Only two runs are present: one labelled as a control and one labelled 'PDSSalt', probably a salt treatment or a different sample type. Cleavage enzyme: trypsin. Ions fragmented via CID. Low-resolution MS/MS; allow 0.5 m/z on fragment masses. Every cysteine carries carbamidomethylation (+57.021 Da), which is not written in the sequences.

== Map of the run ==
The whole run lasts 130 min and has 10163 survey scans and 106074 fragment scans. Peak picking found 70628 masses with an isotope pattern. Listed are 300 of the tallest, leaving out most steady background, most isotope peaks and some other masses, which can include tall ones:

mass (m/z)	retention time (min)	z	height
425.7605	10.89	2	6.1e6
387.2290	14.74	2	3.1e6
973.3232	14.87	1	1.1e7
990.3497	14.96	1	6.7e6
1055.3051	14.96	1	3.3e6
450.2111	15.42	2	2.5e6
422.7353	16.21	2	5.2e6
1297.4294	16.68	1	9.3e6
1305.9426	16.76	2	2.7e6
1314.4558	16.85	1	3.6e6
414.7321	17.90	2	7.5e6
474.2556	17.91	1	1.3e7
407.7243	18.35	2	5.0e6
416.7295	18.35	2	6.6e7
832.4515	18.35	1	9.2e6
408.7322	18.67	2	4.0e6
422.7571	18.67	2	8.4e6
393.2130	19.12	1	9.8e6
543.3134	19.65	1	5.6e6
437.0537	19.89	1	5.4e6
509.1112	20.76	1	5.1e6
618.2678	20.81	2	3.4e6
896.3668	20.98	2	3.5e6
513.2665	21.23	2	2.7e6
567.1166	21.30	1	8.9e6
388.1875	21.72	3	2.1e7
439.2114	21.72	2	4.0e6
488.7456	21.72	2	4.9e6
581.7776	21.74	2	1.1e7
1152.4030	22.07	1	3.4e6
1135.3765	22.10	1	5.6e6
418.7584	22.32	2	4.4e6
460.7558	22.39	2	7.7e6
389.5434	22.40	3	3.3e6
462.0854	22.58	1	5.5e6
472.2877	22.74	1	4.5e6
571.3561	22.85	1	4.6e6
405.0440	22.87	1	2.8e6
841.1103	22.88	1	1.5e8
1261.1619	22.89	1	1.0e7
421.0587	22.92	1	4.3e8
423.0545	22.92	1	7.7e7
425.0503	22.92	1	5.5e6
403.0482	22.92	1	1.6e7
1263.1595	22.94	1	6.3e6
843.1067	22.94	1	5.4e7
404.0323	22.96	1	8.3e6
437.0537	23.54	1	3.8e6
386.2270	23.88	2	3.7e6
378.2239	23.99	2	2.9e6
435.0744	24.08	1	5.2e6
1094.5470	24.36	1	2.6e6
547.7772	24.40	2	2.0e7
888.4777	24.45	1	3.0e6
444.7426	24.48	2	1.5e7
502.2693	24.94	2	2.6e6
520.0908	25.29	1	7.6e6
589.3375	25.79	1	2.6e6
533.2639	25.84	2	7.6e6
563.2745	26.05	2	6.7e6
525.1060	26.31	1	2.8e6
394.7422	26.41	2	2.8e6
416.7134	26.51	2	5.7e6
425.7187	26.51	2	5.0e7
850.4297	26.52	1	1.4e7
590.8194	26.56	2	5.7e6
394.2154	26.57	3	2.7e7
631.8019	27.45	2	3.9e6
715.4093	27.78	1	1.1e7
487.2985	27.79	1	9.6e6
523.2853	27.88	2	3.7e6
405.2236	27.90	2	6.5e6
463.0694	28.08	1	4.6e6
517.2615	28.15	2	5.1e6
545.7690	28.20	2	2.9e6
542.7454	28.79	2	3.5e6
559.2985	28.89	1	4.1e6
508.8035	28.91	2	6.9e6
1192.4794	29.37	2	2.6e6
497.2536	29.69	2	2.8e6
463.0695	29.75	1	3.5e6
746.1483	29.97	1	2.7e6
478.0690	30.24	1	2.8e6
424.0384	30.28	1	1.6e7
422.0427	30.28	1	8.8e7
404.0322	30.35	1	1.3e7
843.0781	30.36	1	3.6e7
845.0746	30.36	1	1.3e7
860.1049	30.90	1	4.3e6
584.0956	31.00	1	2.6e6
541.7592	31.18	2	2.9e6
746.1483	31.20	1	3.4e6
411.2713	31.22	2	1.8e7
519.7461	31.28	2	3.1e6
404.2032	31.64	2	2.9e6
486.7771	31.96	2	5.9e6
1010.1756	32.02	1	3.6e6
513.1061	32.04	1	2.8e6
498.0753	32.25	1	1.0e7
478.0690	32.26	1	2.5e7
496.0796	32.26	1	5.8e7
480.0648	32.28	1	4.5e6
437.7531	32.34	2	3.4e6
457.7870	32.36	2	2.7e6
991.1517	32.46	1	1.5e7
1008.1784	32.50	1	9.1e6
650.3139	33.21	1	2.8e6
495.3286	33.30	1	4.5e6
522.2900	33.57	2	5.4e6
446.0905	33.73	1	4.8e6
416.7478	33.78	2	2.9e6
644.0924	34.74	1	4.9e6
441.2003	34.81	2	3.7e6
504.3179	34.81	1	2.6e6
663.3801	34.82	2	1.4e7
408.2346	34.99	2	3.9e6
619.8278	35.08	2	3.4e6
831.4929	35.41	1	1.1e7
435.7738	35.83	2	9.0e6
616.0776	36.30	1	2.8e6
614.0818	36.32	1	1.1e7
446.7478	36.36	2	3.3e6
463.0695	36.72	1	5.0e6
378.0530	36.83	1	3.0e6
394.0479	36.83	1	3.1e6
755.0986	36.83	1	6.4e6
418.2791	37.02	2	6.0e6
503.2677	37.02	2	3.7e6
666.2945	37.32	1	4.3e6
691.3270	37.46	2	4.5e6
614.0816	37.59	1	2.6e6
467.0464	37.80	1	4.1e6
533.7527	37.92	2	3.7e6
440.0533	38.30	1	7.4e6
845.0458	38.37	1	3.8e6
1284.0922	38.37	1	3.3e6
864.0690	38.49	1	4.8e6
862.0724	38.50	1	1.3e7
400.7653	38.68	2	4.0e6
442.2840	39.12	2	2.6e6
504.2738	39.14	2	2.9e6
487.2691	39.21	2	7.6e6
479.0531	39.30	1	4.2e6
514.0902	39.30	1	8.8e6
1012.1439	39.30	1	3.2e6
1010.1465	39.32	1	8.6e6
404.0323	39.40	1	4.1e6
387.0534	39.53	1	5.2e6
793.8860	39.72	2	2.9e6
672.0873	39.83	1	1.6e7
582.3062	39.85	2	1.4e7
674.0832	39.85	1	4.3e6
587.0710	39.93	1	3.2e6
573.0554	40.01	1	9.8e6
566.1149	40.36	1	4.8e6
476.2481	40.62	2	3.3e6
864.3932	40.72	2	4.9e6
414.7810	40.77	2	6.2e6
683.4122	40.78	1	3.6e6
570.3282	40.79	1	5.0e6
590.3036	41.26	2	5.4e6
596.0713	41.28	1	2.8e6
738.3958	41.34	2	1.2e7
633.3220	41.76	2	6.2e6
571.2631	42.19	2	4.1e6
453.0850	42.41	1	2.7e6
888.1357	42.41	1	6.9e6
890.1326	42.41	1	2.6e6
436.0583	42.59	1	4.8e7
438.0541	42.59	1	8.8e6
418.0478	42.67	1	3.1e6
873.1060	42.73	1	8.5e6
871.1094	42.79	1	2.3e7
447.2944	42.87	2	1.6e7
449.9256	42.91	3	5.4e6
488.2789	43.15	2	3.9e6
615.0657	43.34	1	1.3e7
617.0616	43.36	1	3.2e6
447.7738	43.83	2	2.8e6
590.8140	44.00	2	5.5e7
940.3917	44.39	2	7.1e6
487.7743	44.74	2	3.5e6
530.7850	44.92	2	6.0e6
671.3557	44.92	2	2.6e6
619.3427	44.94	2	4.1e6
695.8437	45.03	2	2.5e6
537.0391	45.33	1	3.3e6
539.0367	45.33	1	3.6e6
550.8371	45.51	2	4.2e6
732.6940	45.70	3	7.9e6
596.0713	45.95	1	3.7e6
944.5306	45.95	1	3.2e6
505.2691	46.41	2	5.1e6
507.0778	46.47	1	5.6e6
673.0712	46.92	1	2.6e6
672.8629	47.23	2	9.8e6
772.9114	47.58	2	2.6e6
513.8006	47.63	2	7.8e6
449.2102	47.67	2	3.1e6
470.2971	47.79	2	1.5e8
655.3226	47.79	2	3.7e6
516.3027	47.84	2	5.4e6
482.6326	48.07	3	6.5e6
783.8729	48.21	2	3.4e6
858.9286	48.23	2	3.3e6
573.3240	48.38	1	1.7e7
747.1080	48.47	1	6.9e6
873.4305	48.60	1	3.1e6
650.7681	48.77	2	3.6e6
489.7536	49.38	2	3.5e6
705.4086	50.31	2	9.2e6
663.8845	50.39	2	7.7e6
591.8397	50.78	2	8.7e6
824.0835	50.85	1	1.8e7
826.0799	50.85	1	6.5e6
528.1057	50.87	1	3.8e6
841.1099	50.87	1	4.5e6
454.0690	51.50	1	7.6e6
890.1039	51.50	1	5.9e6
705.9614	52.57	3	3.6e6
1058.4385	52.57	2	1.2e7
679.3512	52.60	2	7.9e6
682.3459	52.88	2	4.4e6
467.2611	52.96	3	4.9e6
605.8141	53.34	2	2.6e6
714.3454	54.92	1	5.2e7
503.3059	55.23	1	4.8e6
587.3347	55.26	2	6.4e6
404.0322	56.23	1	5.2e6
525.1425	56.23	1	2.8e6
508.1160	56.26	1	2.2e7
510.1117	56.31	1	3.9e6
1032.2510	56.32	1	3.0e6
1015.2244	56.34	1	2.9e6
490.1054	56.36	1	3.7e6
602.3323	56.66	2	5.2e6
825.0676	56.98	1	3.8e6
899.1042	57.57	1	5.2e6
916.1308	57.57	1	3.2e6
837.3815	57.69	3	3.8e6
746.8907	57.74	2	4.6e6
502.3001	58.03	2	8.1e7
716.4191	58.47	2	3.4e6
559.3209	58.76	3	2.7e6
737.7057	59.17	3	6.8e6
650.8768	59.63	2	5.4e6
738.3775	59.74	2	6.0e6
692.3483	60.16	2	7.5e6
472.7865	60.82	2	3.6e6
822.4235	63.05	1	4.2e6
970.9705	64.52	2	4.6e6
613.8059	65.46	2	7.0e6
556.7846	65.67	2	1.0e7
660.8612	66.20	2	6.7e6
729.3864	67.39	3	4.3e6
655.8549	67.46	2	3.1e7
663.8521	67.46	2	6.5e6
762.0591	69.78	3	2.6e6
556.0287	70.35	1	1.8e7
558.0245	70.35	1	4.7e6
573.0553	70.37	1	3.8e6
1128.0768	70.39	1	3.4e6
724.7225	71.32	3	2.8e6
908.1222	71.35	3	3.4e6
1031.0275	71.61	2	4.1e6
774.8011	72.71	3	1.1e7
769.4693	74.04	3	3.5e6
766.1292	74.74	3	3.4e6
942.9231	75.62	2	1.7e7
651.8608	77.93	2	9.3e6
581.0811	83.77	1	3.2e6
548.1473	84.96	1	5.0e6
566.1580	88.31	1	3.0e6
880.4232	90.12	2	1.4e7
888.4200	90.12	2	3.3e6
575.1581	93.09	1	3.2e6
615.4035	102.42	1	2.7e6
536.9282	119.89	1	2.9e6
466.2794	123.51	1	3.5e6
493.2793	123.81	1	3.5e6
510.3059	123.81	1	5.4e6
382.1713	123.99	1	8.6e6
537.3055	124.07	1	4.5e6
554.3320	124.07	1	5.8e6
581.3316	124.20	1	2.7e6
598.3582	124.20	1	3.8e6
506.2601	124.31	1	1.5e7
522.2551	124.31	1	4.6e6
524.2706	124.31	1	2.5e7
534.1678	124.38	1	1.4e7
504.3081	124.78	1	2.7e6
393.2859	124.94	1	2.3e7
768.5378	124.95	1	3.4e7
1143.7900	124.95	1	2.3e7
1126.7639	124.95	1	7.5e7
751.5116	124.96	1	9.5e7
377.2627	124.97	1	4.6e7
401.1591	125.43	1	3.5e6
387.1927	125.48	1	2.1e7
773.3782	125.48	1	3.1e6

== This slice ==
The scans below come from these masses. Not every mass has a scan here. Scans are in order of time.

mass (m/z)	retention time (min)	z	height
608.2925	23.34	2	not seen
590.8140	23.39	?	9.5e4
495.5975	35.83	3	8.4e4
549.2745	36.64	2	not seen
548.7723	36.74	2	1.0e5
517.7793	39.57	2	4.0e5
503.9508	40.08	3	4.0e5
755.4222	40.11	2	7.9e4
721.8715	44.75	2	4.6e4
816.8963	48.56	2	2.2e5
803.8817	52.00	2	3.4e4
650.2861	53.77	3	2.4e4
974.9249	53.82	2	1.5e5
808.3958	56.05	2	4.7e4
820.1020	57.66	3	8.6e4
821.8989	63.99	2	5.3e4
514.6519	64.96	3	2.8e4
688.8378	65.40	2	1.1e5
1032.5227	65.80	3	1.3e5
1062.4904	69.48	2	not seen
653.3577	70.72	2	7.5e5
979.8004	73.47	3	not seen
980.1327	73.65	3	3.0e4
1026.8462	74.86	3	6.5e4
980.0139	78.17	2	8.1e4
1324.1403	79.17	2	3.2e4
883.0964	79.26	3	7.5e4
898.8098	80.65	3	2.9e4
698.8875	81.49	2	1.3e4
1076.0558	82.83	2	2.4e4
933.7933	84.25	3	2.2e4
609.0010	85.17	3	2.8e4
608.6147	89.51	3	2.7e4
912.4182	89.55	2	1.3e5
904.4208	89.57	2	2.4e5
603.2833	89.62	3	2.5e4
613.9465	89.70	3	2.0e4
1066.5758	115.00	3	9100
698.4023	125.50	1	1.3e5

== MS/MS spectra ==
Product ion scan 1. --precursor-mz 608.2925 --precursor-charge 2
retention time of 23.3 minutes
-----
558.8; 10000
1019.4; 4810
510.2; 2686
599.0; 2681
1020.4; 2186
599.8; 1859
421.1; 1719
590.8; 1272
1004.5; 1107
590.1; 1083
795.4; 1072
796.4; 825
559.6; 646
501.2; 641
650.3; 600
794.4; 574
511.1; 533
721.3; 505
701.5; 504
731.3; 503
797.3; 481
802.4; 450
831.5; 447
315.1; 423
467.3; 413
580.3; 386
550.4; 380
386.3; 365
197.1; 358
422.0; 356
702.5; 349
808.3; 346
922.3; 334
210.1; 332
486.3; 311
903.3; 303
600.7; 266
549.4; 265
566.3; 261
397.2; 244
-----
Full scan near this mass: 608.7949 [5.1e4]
Possible identities:
- VPPNSASMGEAR | 0.99
Fragment matches:
ion	m/z
b2	197.1
a5	467.3
y10++	510.2
b6-NH3	549.4
y11++	558.8
b6	566.3
parent-H2O++	599.0
y6	650.3
y7	721.3
y8	808.3
y9	922.3
y10	1019.4
y10 isotope	1020.4

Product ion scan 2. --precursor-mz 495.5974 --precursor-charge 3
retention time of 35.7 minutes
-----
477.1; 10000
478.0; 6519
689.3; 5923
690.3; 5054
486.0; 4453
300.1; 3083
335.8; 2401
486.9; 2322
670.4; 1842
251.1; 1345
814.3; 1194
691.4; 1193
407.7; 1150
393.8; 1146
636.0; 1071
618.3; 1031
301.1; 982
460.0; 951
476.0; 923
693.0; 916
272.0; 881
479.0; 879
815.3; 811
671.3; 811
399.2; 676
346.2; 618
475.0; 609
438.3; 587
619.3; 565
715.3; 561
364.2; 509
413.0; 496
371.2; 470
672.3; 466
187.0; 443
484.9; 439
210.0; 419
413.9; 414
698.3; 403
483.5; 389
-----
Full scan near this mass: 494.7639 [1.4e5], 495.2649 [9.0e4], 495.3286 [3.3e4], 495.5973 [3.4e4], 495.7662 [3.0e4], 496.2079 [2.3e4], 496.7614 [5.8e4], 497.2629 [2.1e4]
Possible identities:
- VNDDRDVPIIEAK isolated at M+1 | 0.70
Fragment matches:
ion	m/z
y6++	335.8
b7++	407.7
y4	460.0
y11++	636.0
y6	670.4
y6 isotope	671.3
y12++	693.0
b6-NH3	698.3
b6	715.3
b7	814.3
b7 isotope	815.3

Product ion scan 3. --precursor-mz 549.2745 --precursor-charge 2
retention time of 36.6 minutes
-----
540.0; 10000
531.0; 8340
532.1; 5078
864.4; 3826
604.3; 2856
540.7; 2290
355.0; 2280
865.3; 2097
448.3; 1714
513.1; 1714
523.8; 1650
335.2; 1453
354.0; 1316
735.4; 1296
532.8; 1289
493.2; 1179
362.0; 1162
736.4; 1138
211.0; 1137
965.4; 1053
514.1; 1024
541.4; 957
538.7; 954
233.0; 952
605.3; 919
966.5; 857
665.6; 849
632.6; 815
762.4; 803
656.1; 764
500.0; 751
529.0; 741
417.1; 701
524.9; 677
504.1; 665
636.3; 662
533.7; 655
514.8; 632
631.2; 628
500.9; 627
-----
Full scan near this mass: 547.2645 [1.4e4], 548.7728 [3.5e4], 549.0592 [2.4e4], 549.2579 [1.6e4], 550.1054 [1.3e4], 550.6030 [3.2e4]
Possible identities:
- MTEMGVITSK isolated at M+1 | 0.99
Fragment matches:
ion	m/z
b2	233.0
y3	335.2
b3	362.0
y4	448.3
b4	493.2
parent-H2O++	540.0
y6	604.3
y6 isotope	605.3
b6-H2O	631.2
y7	735.4
b7	762.4
y8	864.4
y8 isotope	865.3
y9	965.4

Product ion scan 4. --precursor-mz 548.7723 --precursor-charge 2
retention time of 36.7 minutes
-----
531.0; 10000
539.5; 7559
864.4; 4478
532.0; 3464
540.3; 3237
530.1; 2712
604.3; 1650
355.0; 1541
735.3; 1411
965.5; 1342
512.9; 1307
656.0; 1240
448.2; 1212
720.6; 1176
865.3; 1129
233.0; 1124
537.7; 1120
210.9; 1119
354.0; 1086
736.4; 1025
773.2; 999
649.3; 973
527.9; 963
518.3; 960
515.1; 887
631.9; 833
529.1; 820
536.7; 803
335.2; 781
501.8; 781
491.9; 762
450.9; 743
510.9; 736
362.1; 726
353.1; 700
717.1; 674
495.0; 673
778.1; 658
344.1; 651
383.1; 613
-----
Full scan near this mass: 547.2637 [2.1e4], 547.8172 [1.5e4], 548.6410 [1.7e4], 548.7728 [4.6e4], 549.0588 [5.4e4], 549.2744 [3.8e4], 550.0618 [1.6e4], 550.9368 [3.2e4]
Possible identities:
- MTEMGVITSK | 0.98
Fragment matches:
ion	m/z
b2	233.0
y3	335.2
b3-H2O	344.1
b3	362.1
y4	448.2
parent-H2O++	539.5
y6	604.3
b6	649.3
y7	735.3
y8	864.4
y8 isotope	865.3
y9	965.5

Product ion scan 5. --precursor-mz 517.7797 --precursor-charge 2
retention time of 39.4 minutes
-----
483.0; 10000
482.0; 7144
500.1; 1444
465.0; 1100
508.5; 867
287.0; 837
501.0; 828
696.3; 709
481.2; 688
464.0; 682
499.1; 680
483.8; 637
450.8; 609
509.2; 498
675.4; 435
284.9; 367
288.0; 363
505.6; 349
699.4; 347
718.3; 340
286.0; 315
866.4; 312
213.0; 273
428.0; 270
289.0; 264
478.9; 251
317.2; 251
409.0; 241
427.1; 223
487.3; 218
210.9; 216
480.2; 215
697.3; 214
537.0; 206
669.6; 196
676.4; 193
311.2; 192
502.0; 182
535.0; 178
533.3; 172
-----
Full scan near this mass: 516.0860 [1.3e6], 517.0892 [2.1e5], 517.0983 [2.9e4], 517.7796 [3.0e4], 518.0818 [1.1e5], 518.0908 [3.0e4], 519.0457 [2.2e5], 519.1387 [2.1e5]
Possible identities:
- APGLYTDIGK | 0.98
Fragment matches:
ion	m/z
y3	317.2
y9++	482.0
parent-H2O++	508.5
y6	696.3
y6 isotope	697.3
b7	718.3
y8	866.4

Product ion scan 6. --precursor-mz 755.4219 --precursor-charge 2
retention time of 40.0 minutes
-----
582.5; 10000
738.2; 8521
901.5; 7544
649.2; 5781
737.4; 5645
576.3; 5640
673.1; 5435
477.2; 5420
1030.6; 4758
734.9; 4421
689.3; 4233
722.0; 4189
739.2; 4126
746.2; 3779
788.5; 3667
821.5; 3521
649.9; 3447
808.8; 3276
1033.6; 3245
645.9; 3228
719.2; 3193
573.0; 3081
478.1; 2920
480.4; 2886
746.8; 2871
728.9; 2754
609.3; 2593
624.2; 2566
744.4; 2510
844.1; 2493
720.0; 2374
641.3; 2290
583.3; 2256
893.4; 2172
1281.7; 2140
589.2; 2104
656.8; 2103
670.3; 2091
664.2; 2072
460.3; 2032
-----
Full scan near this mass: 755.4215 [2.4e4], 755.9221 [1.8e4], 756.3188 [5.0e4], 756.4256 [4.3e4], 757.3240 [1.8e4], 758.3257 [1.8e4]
Possible identities:
- TQIHEIVLVGGSTR | 0.99
Fragment matches:
ion	m/z
y5-NH3	460.3
y5	477.2
b4	480.4
y6	576.3
b5	609.3
y7	689.3
parent-H2O++	746.2
y8	788.5
b7	821.5
y9	901.5
y10	1030.6
b9	1033.6

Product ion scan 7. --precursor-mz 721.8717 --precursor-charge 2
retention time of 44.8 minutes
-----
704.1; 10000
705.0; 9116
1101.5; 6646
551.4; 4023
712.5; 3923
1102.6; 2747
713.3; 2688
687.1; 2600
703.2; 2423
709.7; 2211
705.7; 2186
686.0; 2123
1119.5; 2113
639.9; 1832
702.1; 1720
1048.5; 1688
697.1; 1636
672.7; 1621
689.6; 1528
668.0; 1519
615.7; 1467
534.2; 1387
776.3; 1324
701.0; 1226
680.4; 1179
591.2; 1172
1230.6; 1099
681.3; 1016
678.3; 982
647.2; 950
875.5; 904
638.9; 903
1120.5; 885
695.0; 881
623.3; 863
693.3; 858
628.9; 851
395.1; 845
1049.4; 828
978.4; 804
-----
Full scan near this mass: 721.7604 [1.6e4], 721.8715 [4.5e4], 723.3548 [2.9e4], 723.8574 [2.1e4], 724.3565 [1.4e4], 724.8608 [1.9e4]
Possible identities:
- VLEPEVEISQDGK | 0.99
Fragment matches:
ion	m/z
y5	534.2
y10++	551.4
y11++	615.7
y6	647.2
parent-H2O++	712.5
y7	776.3
y8	875.5
b9-H2O	978.4
y10	1101.5
y10 isotope	1102.6
y11	1230.6

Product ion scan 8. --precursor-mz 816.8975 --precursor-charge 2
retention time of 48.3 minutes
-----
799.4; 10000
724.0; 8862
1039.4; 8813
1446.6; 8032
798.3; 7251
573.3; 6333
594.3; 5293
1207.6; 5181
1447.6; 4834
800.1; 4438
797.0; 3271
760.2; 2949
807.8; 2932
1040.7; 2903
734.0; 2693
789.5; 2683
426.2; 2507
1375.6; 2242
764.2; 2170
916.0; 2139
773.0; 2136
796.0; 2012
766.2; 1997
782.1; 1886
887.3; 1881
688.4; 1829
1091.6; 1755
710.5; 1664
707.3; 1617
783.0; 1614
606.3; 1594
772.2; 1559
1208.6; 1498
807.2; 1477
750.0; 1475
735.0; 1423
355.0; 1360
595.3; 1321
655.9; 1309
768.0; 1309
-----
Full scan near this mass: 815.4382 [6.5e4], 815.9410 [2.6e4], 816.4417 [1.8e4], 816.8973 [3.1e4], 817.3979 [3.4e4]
Possible identities:
- DTEGEHVTGLPAPAAPA | 0.99
Fragment matches:
ion	m/z
y5	426.2
y7	594.3
y7 isotope	595.3
b14++	688.4
y8	707.3
b15++	724.0
parent-H2O++	807.8
b10	1039.4
b12	1207.6
b12 isotope	1208.6
b14	1375.6
b15	1446.6
b15 isotope	1447.6

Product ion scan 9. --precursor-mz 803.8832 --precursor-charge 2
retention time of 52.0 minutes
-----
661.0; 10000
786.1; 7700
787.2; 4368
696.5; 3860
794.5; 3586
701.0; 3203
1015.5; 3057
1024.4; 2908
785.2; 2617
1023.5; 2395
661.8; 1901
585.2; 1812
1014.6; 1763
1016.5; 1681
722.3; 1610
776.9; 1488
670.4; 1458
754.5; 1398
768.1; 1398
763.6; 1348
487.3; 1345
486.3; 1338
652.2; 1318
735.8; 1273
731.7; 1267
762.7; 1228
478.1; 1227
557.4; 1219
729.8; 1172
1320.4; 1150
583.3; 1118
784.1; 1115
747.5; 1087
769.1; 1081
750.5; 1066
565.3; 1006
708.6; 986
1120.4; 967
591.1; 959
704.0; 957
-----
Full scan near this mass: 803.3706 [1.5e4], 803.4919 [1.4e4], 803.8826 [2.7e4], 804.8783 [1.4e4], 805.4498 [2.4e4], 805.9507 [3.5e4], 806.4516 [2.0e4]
Possible identities:
- ITAPEAPYDDNIMR isolated at M+1 | 0.50
- ITAPEAPYDDNLMR isolated at M+1 | 0.25
Fragment matches for the leading candidate:
ion	m/z
b6-H2O	565.3
b6	583.3
y11++	661.0
y12++	696.5
parent-H2O++	794.5
y8	1023.5
y11	1320.4

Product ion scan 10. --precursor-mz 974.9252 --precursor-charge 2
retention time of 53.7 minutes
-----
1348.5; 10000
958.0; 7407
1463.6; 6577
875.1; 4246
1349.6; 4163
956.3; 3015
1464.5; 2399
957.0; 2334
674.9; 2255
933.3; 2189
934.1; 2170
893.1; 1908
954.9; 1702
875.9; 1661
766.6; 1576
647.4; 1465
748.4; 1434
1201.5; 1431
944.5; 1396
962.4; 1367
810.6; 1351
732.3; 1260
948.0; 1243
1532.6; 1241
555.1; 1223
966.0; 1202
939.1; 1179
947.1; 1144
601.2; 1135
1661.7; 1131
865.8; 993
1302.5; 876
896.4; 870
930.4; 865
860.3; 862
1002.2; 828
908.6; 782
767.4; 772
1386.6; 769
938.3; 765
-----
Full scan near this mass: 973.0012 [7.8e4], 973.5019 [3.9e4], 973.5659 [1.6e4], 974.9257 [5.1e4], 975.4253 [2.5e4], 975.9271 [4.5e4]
Possible identities:
- SLEGVDPCEDVTDEDIR | 0.99
Fragment matches:
ion	m/z
b6	601.2
y5	647.4
y11++	674.9
y12++	732.3
y6	748.4
y14++	810.6
y15++	875.1
y8-H2O	944.5
y8	962.4
parent-H2O++	966.0
b11	1201.5
b12	1302.5
y11	1348.5
y11 isotope	1349.6
y12	1463.6
y12 isotope	1464.5
b15	1661.7

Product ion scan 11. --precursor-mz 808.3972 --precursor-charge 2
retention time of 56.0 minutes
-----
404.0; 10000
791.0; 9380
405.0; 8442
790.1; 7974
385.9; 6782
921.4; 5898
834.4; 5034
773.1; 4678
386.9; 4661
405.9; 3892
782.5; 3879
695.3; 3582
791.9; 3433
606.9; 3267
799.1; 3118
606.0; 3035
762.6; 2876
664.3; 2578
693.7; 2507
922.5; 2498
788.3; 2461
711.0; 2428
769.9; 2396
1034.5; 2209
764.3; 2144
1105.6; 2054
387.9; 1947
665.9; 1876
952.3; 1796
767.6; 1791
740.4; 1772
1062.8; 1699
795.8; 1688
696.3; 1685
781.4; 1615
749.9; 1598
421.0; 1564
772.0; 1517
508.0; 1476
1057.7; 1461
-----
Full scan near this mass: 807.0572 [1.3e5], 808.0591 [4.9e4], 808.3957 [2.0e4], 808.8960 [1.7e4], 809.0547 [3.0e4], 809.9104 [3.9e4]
Possible identities:
- FAEYAISGLAETSEK | 0.90
Fragment matches:
ion	m/z
y6	664.3
b6	695.3
b6 isotope	696.3
b7-H2O	764.3
b7	782.5
parent-H2O++	799.1
y8	834.4
y9	921.4
y9 isotope	922.5
y10	1034.5
y11	1105.6

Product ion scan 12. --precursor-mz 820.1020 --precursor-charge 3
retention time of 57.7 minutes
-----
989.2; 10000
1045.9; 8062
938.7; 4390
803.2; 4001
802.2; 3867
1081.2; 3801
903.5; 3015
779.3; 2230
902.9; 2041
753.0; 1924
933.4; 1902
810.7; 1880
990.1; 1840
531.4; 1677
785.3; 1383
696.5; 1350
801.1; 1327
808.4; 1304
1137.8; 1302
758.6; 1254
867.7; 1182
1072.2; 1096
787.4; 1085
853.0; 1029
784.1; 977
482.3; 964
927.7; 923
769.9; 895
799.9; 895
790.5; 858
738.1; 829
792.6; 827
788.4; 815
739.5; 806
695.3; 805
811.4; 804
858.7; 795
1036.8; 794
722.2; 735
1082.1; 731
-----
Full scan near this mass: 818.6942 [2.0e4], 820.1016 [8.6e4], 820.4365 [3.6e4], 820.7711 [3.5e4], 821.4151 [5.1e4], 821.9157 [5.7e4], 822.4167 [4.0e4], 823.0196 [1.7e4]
Possible identities:
- SPLALTAAQQSSLEKPDAAALGYR | 0.90
Fragment matches:
ion	m/z
b5	482.3
y10++	531.4
y14++	739.5
y15++ or b16-H2O++	803.2
y16-H2O++	858.7
y16++	867.7
y17++	902.9
y9	933.4
y18++	938.7
y19++	989.2
y20-H2O++	1036.8
y20++	1045.9
y21++	1081.2
y22++	1137.8

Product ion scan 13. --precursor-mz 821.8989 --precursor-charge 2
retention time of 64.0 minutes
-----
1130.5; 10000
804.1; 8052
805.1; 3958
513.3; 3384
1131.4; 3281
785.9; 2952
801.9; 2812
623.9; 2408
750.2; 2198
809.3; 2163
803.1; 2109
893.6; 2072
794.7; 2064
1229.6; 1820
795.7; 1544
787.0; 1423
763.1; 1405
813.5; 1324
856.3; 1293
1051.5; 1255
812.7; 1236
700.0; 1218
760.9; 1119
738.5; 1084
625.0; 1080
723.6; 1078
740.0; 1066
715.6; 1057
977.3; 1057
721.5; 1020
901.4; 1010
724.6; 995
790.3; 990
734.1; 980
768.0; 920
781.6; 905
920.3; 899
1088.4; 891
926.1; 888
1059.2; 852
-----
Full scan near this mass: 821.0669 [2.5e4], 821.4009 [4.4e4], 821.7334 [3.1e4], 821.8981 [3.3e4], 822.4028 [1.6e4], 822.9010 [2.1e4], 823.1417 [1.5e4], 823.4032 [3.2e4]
Possible identities:
- SLAAAVPLAVDGENSDN | 0.90
Fragment matches:
ion	m/z
b6	513.3
y7	750.2
b10	893.6
y9	920.3
y11	1130.5
y11 isotope	1131.4
y12	1229.6

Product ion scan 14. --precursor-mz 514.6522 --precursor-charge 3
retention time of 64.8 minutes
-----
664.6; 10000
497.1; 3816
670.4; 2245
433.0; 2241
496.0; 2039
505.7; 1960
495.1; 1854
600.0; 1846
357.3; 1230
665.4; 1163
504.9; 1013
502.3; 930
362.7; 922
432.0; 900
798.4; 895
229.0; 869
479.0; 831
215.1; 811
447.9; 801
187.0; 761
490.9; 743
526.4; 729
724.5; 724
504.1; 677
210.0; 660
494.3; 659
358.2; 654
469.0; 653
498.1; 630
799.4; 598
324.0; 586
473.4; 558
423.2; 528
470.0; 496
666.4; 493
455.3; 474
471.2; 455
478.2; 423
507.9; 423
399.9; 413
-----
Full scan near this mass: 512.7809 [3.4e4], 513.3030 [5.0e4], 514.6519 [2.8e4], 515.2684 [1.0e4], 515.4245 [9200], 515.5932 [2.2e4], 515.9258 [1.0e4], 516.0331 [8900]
Possible identities:
- TLEFAAGKPLLLLR | 0.65
Fragment matches:
ion	m/z
a2	187.0
b2	215.1
y6++	362.7
y8++	455.3
y9++	490.9
b10-H2O++	505.7
y10++	526.4
y11++	600.0
y12++	664.6
y6	724.5

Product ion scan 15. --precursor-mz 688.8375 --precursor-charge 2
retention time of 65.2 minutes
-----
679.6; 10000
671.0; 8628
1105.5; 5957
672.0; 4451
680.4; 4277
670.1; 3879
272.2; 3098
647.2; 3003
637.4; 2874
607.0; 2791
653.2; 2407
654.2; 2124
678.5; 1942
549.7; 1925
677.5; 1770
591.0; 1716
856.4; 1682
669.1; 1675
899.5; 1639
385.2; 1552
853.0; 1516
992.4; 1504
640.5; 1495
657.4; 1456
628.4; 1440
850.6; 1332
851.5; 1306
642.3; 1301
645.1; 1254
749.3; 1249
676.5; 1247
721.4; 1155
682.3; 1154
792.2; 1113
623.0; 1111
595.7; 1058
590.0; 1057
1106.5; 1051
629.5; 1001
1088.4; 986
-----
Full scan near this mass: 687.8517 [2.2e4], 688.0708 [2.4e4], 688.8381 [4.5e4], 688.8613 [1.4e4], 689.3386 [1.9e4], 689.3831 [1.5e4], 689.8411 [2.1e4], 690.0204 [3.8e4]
Possible identities:
- DYLEDINEIPR | 0.99
Fragment matches:
ion	m/z
y2	272.2
y3	385.2
y9++	549.7
y5	628.4
parent-H2O++	679.6
b6	749.3
y7	856.4
b8	992.4
b9-NH3	1088.4
b9	1105.5
b9 isotope	1106.5

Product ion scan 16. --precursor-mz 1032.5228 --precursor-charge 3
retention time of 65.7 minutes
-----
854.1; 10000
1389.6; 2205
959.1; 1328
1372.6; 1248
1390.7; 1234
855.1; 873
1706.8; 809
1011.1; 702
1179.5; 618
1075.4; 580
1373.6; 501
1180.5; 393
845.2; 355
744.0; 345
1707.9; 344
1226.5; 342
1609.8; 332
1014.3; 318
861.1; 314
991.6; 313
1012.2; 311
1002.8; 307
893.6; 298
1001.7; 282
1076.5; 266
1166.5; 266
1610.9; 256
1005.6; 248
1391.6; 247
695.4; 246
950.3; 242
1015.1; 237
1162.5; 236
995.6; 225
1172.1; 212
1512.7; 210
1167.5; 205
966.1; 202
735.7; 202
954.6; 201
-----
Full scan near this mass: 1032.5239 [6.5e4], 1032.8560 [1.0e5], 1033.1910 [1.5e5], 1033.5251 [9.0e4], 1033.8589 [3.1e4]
Possible identities:
- QRPLEEPEAEPLPPPVQLGEVDEEELR | 0.90
Fragment matches:
ion	m/z
b12++	695.4
b13++	744.0
y15++	854.1
b17++	954.6
y17++	959.1
b18++	1011.1
y9	1075.4
y9 isotope	1076.5
b10-NH3	1162.5
y21++	1172.1
b10	1179.5
b10 isotope	1180.5
b12-NH3	1372.6
b12-NH3 isotope	1373.6
b12	1389.6
b12 isotope	1390.7
y13	1512.7
y14	1609.8
y14 isotope	1610.9
y15	1706.8
y15 isotope	1707.9

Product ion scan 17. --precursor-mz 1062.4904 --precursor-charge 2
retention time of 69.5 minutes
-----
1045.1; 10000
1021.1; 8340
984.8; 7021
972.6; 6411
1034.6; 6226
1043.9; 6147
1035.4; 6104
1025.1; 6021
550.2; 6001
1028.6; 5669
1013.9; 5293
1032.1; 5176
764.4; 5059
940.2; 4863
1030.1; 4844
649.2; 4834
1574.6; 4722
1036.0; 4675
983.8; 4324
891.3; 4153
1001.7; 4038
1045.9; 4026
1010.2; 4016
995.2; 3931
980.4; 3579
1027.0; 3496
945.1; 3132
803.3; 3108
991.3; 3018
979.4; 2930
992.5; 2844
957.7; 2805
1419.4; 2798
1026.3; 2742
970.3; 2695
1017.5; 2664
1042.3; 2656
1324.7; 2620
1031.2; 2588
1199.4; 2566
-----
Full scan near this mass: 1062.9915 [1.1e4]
Possible identities:
- ANSGFSYEYQLVDVPDYR isolated at M+1 | 0.50
Fragment matches:
ion	m/z
y4	550.2
y5	649.2
y6	764.4
y17-H2O++	1017.5

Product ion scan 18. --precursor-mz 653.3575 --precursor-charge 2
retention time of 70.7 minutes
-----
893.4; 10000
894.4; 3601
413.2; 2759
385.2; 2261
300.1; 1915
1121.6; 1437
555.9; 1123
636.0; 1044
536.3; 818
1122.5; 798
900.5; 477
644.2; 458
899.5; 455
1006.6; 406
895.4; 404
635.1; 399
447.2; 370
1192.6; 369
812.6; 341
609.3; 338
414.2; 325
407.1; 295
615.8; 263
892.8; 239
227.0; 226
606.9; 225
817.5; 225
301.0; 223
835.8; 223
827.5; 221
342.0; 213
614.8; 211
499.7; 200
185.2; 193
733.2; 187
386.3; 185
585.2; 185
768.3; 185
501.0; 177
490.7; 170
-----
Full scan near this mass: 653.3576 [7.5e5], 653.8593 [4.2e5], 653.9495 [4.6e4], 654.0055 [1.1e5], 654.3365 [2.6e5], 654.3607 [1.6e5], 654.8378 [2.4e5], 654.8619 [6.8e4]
Possible identities:
- IADIPFLEPYK | 0.99
Fragment matches:
ion	m/z
b2	185.2
b3	300.1
a4	385.2
y3	407.1
b4	413.2
b4 isotope	414.2
y7++	447.2
y4	536.3
y7	893.4
y7 isotope	894.4
b8	899.5
y8	1006.6
y9	1121.6
y9 isotope	1122.5
y10	1192.6

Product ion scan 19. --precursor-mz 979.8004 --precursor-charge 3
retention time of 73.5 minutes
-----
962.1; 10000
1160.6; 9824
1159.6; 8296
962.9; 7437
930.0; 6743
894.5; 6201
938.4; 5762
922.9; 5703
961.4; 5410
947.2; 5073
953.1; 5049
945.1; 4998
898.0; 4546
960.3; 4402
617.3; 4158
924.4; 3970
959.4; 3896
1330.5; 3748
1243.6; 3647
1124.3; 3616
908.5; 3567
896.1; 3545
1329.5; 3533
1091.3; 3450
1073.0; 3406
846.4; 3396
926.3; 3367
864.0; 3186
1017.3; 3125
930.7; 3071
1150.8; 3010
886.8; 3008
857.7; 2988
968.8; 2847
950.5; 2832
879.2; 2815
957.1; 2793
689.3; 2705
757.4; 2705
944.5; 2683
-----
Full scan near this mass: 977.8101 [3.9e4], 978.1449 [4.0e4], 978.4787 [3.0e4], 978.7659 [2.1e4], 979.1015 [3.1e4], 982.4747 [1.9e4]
Possible identities:
- QATLETLGYLCEEVSPEAVDQDQVNK isolated at M+1 | 0.60
Fragment matches:
ion	m/z
b7	757.4
y7	846.4
b17++	961.4
y12	1329.5

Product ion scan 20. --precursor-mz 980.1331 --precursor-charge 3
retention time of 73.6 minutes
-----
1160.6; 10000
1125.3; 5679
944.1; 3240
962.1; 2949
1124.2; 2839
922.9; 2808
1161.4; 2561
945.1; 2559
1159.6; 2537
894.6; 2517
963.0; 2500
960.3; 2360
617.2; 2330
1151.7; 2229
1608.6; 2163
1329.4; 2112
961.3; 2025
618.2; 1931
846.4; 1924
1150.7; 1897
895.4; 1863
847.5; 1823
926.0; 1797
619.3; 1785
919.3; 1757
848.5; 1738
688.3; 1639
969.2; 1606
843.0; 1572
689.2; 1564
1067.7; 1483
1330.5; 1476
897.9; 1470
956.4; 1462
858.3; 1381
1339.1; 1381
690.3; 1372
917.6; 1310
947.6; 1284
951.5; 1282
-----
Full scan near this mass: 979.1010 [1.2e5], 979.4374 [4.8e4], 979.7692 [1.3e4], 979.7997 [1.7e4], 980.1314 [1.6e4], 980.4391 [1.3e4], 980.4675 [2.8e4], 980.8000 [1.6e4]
Possible identities:
- QATLETLGYLCEEVSPEAVDQDQVNK isolated at M+2 | 0.60
Fragment matches:
ion	m/z
y7	846.4
b9-NH3	960.3
y12	1329.4
y12 isotope	1330.5

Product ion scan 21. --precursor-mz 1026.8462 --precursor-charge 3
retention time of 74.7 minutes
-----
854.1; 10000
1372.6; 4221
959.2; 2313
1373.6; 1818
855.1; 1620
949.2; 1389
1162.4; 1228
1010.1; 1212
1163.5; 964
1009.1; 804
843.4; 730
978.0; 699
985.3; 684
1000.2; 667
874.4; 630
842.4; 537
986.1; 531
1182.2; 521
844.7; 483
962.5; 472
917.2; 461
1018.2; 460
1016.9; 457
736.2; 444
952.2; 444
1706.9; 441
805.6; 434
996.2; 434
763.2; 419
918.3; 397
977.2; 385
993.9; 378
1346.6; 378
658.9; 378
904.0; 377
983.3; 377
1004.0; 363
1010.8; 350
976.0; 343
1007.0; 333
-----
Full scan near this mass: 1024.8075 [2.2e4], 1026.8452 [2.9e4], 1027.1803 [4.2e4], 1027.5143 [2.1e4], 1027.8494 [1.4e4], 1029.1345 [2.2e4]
Relative to scan 16, the neutral mass is about 17.03 Da lighter. Recurring here: scan 16's y15, y15++ and y17++. Moved by the same mass: scan 16's b10 to 1162.4, b12 to 1372.6.
Possible identities:
- (-17.03)-QRPLEEPEAEPLPPPVQLGEVDEEELR | 0.90
Fragment matches:
ion	m/z
y11++	658.9
b6	736.2
y15++	854.1
y17++	959.2
b8	962.5
b10	1162.4
b10 isotope	1163.5
b12	1372.6
b12 isotope	1373.6
y15	1706.9

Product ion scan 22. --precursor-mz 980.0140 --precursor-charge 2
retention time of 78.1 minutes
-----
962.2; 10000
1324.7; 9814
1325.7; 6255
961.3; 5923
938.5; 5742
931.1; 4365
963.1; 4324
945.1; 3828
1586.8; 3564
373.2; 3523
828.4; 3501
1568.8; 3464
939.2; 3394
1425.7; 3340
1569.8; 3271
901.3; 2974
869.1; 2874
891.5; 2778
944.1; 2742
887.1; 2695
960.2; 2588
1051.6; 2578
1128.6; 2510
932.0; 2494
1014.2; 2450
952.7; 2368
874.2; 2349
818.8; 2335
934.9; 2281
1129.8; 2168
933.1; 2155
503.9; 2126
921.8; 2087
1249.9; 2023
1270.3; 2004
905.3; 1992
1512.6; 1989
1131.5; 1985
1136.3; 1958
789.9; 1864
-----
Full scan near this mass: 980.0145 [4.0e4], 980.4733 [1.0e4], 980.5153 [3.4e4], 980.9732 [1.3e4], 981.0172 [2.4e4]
Possible identities:
- FDALSTPVNWGVSIVPEK | 0.90
Fragment matches:
ion	m/z
y3	373.2
y8	828.4
y10	1128.6
y10 isotope	1129.8
b10	1131.5
y12	1324.7
y12 isotope	1325.7
y13	1425.7
y14	1512.6
b15-H2O	1568.8
b15-H2O isotope	1569.8
b15	1586.8

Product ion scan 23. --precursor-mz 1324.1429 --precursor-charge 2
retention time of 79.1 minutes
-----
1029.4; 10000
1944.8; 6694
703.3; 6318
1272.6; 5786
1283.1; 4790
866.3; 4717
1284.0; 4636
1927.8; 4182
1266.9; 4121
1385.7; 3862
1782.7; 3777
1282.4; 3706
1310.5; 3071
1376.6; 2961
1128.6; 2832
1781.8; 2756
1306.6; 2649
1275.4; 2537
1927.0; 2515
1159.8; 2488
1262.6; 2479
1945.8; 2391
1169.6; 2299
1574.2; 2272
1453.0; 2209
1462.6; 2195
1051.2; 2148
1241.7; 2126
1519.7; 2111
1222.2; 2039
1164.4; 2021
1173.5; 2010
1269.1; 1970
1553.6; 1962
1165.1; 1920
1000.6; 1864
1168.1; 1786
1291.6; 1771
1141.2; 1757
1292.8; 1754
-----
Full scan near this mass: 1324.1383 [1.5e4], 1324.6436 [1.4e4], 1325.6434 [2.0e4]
Possible identities:
- IVVEGTDSFSNIIGSVYYPDGDTAK | 0.90
Fragment matches:
ion	m/z
y7	703.3
y8	866.3
y9	1029.4
y10	1128.6
b12	1262.6
y12	1272.6
y13	1385.7
b15	1519.7
b17	1781.8
b17 isotope	1782.7
b18-H2O	1927.0
b18	1944.8
b18 isotope	1945.8

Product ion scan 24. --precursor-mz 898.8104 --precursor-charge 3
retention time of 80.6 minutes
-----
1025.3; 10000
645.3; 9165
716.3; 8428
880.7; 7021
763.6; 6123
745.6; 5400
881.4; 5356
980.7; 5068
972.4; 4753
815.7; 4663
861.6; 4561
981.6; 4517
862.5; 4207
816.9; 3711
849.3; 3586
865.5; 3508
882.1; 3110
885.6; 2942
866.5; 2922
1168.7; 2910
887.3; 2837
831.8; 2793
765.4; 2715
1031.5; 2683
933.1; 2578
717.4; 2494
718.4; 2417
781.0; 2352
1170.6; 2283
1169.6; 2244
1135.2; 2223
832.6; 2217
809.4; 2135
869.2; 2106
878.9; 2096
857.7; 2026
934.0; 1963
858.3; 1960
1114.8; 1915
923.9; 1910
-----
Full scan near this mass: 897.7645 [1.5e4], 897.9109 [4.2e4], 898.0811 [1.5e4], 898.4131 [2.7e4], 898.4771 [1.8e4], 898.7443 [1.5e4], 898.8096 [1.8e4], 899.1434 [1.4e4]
Possible identities:
- AAIVASGGPTFPVPLGNLDSLAPASQDK isolated at M+1 | 0.60
Fragment matches:
ion	m/z
y6	645.3
y7	716.3
y7 isotope	717.4
y15++	763.6
y17++	861.6
b19-H2O++	880.7
b20++	933.1
b11	972.4
b21-H2O++	980.7
b22++	1025.3
y10	1031.5
b13	1168.7
b13 isotope	1169.6
y24++	1170.6

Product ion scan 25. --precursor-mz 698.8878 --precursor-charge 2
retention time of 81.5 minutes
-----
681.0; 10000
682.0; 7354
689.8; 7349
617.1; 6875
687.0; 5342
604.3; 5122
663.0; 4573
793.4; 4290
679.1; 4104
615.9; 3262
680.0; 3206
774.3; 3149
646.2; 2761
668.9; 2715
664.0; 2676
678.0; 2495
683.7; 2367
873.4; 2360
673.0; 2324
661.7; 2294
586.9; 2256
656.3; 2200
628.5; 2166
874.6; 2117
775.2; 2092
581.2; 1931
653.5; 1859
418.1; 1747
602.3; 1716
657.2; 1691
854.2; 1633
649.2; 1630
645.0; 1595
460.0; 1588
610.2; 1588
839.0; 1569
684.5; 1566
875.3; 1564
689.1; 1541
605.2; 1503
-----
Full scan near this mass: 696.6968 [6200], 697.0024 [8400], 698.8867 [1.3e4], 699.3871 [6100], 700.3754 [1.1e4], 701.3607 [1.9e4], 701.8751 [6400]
Possible identities:
- (-17.03)-QLIGEGLVGLTGEK | 0.90
Fragment matches:
ion	m/z
b6	581.2
y12++	586.9
y6	604.3
y6 isotope	605.2
parent-H2O++	689.8
b8	793.4
y9	873.4

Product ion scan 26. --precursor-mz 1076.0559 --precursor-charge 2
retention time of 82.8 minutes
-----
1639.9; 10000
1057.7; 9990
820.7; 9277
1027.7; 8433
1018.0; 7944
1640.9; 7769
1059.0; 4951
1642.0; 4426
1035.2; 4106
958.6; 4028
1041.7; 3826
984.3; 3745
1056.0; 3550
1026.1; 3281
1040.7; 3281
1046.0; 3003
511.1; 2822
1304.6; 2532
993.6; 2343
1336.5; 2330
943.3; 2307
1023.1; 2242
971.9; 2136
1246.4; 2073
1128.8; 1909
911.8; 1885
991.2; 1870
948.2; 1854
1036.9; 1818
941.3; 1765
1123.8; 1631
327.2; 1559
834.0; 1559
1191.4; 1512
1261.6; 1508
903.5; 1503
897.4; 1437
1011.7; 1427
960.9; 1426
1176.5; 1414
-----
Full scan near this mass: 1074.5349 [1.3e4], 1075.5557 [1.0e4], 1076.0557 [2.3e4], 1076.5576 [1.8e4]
Possible identities: unassigned

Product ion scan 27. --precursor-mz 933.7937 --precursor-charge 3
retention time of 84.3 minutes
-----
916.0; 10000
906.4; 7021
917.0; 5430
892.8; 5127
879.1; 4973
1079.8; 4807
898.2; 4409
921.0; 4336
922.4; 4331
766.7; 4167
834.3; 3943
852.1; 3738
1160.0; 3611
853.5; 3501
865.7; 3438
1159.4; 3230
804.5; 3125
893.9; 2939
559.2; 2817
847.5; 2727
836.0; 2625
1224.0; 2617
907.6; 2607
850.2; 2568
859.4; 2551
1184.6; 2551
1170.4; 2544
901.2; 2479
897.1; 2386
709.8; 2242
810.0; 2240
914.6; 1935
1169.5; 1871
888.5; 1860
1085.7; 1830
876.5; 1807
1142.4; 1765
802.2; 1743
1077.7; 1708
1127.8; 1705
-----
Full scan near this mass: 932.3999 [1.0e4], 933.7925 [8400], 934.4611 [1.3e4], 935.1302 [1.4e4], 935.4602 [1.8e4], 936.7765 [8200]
Possible identities:
- (-17.03)-QIQECNWQVVNVTTPANYFHVLR | 0.90
Fragment matches:
ion	m/z
y12++	709.8
y13++	766.7
y6	834.3
y21+++	859.4
y15++	865.7
y22+++	897.1
y18++	1079.8
y19++	1160.0
b9	1169.5
y20++	1224.0

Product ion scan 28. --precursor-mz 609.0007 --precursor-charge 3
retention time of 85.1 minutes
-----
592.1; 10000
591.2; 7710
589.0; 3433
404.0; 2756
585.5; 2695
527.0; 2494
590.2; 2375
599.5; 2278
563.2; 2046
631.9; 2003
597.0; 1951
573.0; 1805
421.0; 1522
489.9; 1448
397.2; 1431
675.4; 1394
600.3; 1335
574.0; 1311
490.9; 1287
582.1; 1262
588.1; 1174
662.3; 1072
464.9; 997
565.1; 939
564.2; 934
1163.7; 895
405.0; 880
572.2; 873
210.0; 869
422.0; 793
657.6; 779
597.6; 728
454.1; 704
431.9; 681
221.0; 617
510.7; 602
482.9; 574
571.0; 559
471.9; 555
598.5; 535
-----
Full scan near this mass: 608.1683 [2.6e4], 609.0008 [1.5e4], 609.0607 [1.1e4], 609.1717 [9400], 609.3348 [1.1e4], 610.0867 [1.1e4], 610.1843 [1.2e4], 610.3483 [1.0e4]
Possible identities:
- IGTTVLAYVNMVSSTLR | 0.90
Fragment matches:
ion	m/z
y7++	397.2
y5	563.2
y5 isotope	564.2
b11++	582.1
y10++ or b6	585.5
b12++	631.9
y6	662.3
b13++	675.4
b11	1163.7

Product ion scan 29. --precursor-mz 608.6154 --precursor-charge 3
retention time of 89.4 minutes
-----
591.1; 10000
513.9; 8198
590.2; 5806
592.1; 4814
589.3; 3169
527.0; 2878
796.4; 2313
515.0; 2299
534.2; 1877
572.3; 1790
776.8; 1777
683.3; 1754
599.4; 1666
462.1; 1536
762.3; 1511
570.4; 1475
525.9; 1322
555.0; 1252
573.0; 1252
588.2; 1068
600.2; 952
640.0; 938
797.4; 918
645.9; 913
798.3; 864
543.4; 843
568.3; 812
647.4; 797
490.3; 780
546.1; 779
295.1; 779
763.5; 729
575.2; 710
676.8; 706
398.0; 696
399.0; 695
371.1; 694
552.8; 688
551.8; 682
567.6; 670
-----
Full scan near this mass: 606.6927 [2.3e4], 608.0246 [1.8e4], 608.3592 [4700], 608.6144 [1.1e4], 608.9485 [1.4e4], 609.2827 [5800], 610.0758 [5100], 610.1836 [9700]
Possible identities:
- (+42.01)-MQNEVGDM(+15.99)VDLYVPR | 0.85
- (+42.01)-M(+15.99)QNEVGDMVDLYVPR | 0.05
Fragment matches for the leading candidate:
ion	m/z
y3	371.1
y4	534.2
b10++	589.3
y10++	591.1
b11++	645.9
y5	647.4
b6-H2O	683.3
y6 or y13++	762.3
b13++	776.8

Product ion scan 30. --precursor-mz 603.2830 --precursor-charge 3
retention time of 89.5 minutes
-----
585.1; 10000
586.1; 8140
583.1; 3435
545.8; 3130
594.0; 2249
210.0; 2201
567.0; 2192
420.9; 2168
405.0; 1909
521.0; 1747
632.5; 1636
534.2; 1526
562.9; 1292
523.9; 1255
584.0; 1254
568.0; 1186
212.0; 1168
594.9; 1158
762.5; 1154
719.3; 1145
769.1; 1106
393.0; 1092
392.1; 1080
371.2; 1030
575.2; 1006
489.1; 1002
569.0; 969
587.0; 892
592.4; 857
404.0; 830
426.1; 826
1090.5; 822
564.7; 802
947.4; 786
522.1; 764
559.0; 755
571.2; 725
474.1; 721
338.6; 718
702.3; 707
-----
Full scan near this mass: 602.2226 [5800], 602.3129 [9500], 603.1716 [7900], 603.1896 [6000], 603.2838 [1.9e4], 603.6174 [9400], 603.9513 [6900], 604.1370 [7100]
Against scan 29, the neutral mass is about 16.00 Da lighter. Recurring here: scan 29's y3 and y4. Shifted by that mass, divided by the ion's charge: that scan's b13++ to 769.1, y10++ to 583.1.
Possible identities:
- (+42.01)-MQNEVGDMVDLYVPR | 0.90
Fragment matches:
ion	m/z
y3	371.2
b8++	474.1
b9++	523.9
y4	534.2
y10++	583.1
y11++	632.5
b12++	719.3
y6	762.5
b13++	769.1
b8	947.4

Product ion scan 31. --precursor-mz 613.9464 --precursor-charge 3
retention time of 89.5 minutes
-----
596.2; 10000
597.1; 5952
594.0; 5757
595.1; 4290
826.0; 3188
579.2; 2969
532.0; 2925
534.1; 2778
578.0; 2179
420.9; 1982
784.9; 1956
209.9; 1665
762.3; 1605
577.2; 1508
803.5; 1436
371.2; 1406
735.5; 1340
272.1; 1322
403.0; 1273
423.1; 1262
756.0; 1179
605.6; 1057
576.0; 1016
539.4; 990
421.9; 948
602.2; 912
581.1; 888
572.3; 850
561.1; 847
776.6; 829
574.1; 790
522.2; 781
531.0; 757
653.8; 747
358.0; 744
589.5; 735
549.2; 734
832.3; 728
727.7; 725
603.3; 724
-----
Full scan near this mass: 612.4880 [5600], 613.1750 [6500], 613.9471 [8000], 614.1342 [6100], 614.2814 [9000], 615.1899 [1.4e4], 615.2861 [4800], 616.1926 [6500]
Against scan 29, the neutral mass is about 15.99 Da heavier. Shared peaks include that scan's y3 and y4. Shifted by that mass, divided by the ion's charge: that scan's b11++ to 653.8, b13++ to 784.9.
Possible identities:
- (+42.01)-M(+15.99)QNEVGDM(+15.99)VDLYVPR | 0.90
Fragment matches:
ion	m/z
y2	272.1
y3	371.2
y4	534.1
b4	561.1
b11++	653.8
b12++	735.5
y6	762.3
b13++	784.9
y14++	826.0
b7	832.3

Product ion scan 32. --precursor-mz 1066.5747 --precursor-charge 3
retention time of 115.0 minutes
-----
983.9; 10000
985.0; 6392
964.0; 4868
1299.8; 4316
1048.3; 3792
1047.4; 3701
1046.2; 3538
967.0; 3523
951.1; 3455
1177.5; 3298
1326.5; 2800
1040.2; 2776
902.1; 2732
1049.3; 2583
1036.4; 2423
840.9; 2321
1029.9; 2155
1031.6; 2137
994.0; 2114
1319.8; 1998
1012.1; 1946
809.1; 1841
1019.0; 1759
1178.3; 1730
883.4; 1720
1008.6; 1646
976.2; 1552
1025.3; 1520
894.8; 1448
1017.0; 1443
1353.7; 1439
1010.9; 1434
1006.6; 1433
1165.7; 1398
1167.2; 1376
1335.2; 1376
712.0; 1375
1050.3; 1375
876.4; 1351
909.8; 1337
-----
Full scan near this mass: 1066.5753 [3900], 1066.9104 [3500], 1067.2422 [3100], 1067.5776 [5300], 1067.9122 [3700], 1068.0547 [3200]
Possible identities:
- GSLGTIAPIAIGFIVGANILAAGPFSGGSMNPAR | 0.60
Fragment matches:
ion	m/z
y9	876.4
b19++	883.4
y19++	894.8
y12	1177.5
y12 isotope	1178.3
y27++	1299.8
y14	1319.8
y28++	1335.2

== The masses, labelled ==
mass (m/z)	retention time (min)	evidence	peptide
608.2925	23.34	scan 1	VPPNSASMGEAR
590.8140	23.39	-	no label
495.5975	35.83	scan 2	VNDDRDVPIIEAK isolated at M+1 (uncertain)
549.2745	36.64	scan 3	MTEMGVITSK isolated at M+1
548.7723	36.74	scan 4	MTEMGVITSK
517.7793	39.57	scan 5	APGLYTDIGK
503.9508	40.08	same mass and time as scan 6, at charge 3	TQIHEIVLVGGSTR
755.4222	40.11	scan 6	TQIHEIVLVGGSTR
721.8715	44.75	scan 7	VLEPEVEISQDGK
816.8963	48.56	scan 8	DTEGEHVTGLPAPAAPA
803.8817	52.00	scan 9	ITAPEAPYDDNIMR isolated at M+1 (uncertain)
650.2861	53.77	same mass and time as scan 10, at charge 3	SLEGVDPCEDVTDEDIR
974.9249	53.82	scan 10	SLEGVDPCEDVTDEDIR
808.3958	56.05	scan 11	FAEYAISGLAETSEK
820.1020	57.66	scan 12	SPLALTAAQQSSLEKPDAAALGYR
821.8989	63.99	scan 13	SLAAAVPLAVDGENSDN
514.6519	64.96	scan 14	TLEFAAGKPLLLLR (uncertain)
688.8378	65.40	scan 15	DYLEDINEIPR
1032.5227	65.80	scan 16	QRPLEEPEAEPLPPPVQLGEVDEEELR
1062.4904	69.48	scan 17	ANSGFSYEYQLVDVPDYR isolated at M+1 (only a guess)
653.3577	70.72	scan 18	IADIPFLEPYK
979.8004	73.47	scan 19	QATLETLGYLCEEVSPEAVDQDQVNK isolated at M+1 (uncertain)
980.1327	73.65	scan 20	QATLETLGYLCEEVSPEAVDQDQVNK isolated at M+2 (uncertain)
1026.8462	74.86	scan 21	(-17.03)-QRPLEEPEAEPLPPPVQLGEVDEEELR
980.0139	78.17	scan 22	FDALSTPVNWGVSIVPEK
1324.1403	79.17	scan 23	IVVEGTDSFSNIIGSVYYPDGDTAK
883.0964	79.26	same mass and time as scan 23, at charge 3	IVVEGTDSFSNIIGSVYYPDGDTAK
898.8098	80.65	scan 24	AAIVASGGPTFPVPLGNLDSLAPASQDK isolated at M+1 (uncertain)
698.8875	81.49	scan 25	(-17.03)-QLIGEGLVGLTGEK
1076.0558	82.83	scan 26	no label
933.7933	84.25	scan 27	(-17.03)-QIQECNWQVVNVTTPANYFHVLR
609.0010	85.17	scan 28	IGTTVLAYVNMVSSTLR
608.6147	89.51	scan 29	(+42.01)-MQNEVGDM(+15.99)VDLYVPR (site uncertain)
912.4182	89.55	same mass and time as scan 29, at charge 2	(+42.01)-MQNEVGDM(+15.99)VDLYVPR (site uncertain)
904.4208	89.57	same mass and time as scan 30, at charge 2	(+42.01)-MQNEVGDMVDLYVPR
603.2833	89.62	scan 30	(+42.01)-MQNEVGDMVDLYVPR
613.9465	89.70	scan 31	(+42.01)-M(+15.99)QNEVGDM(+15.99)VDLYVPR
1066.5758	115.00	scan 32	GSLGTIAPIAIGFIVGANILAAGPFSGGSMNPAR (uncertain)
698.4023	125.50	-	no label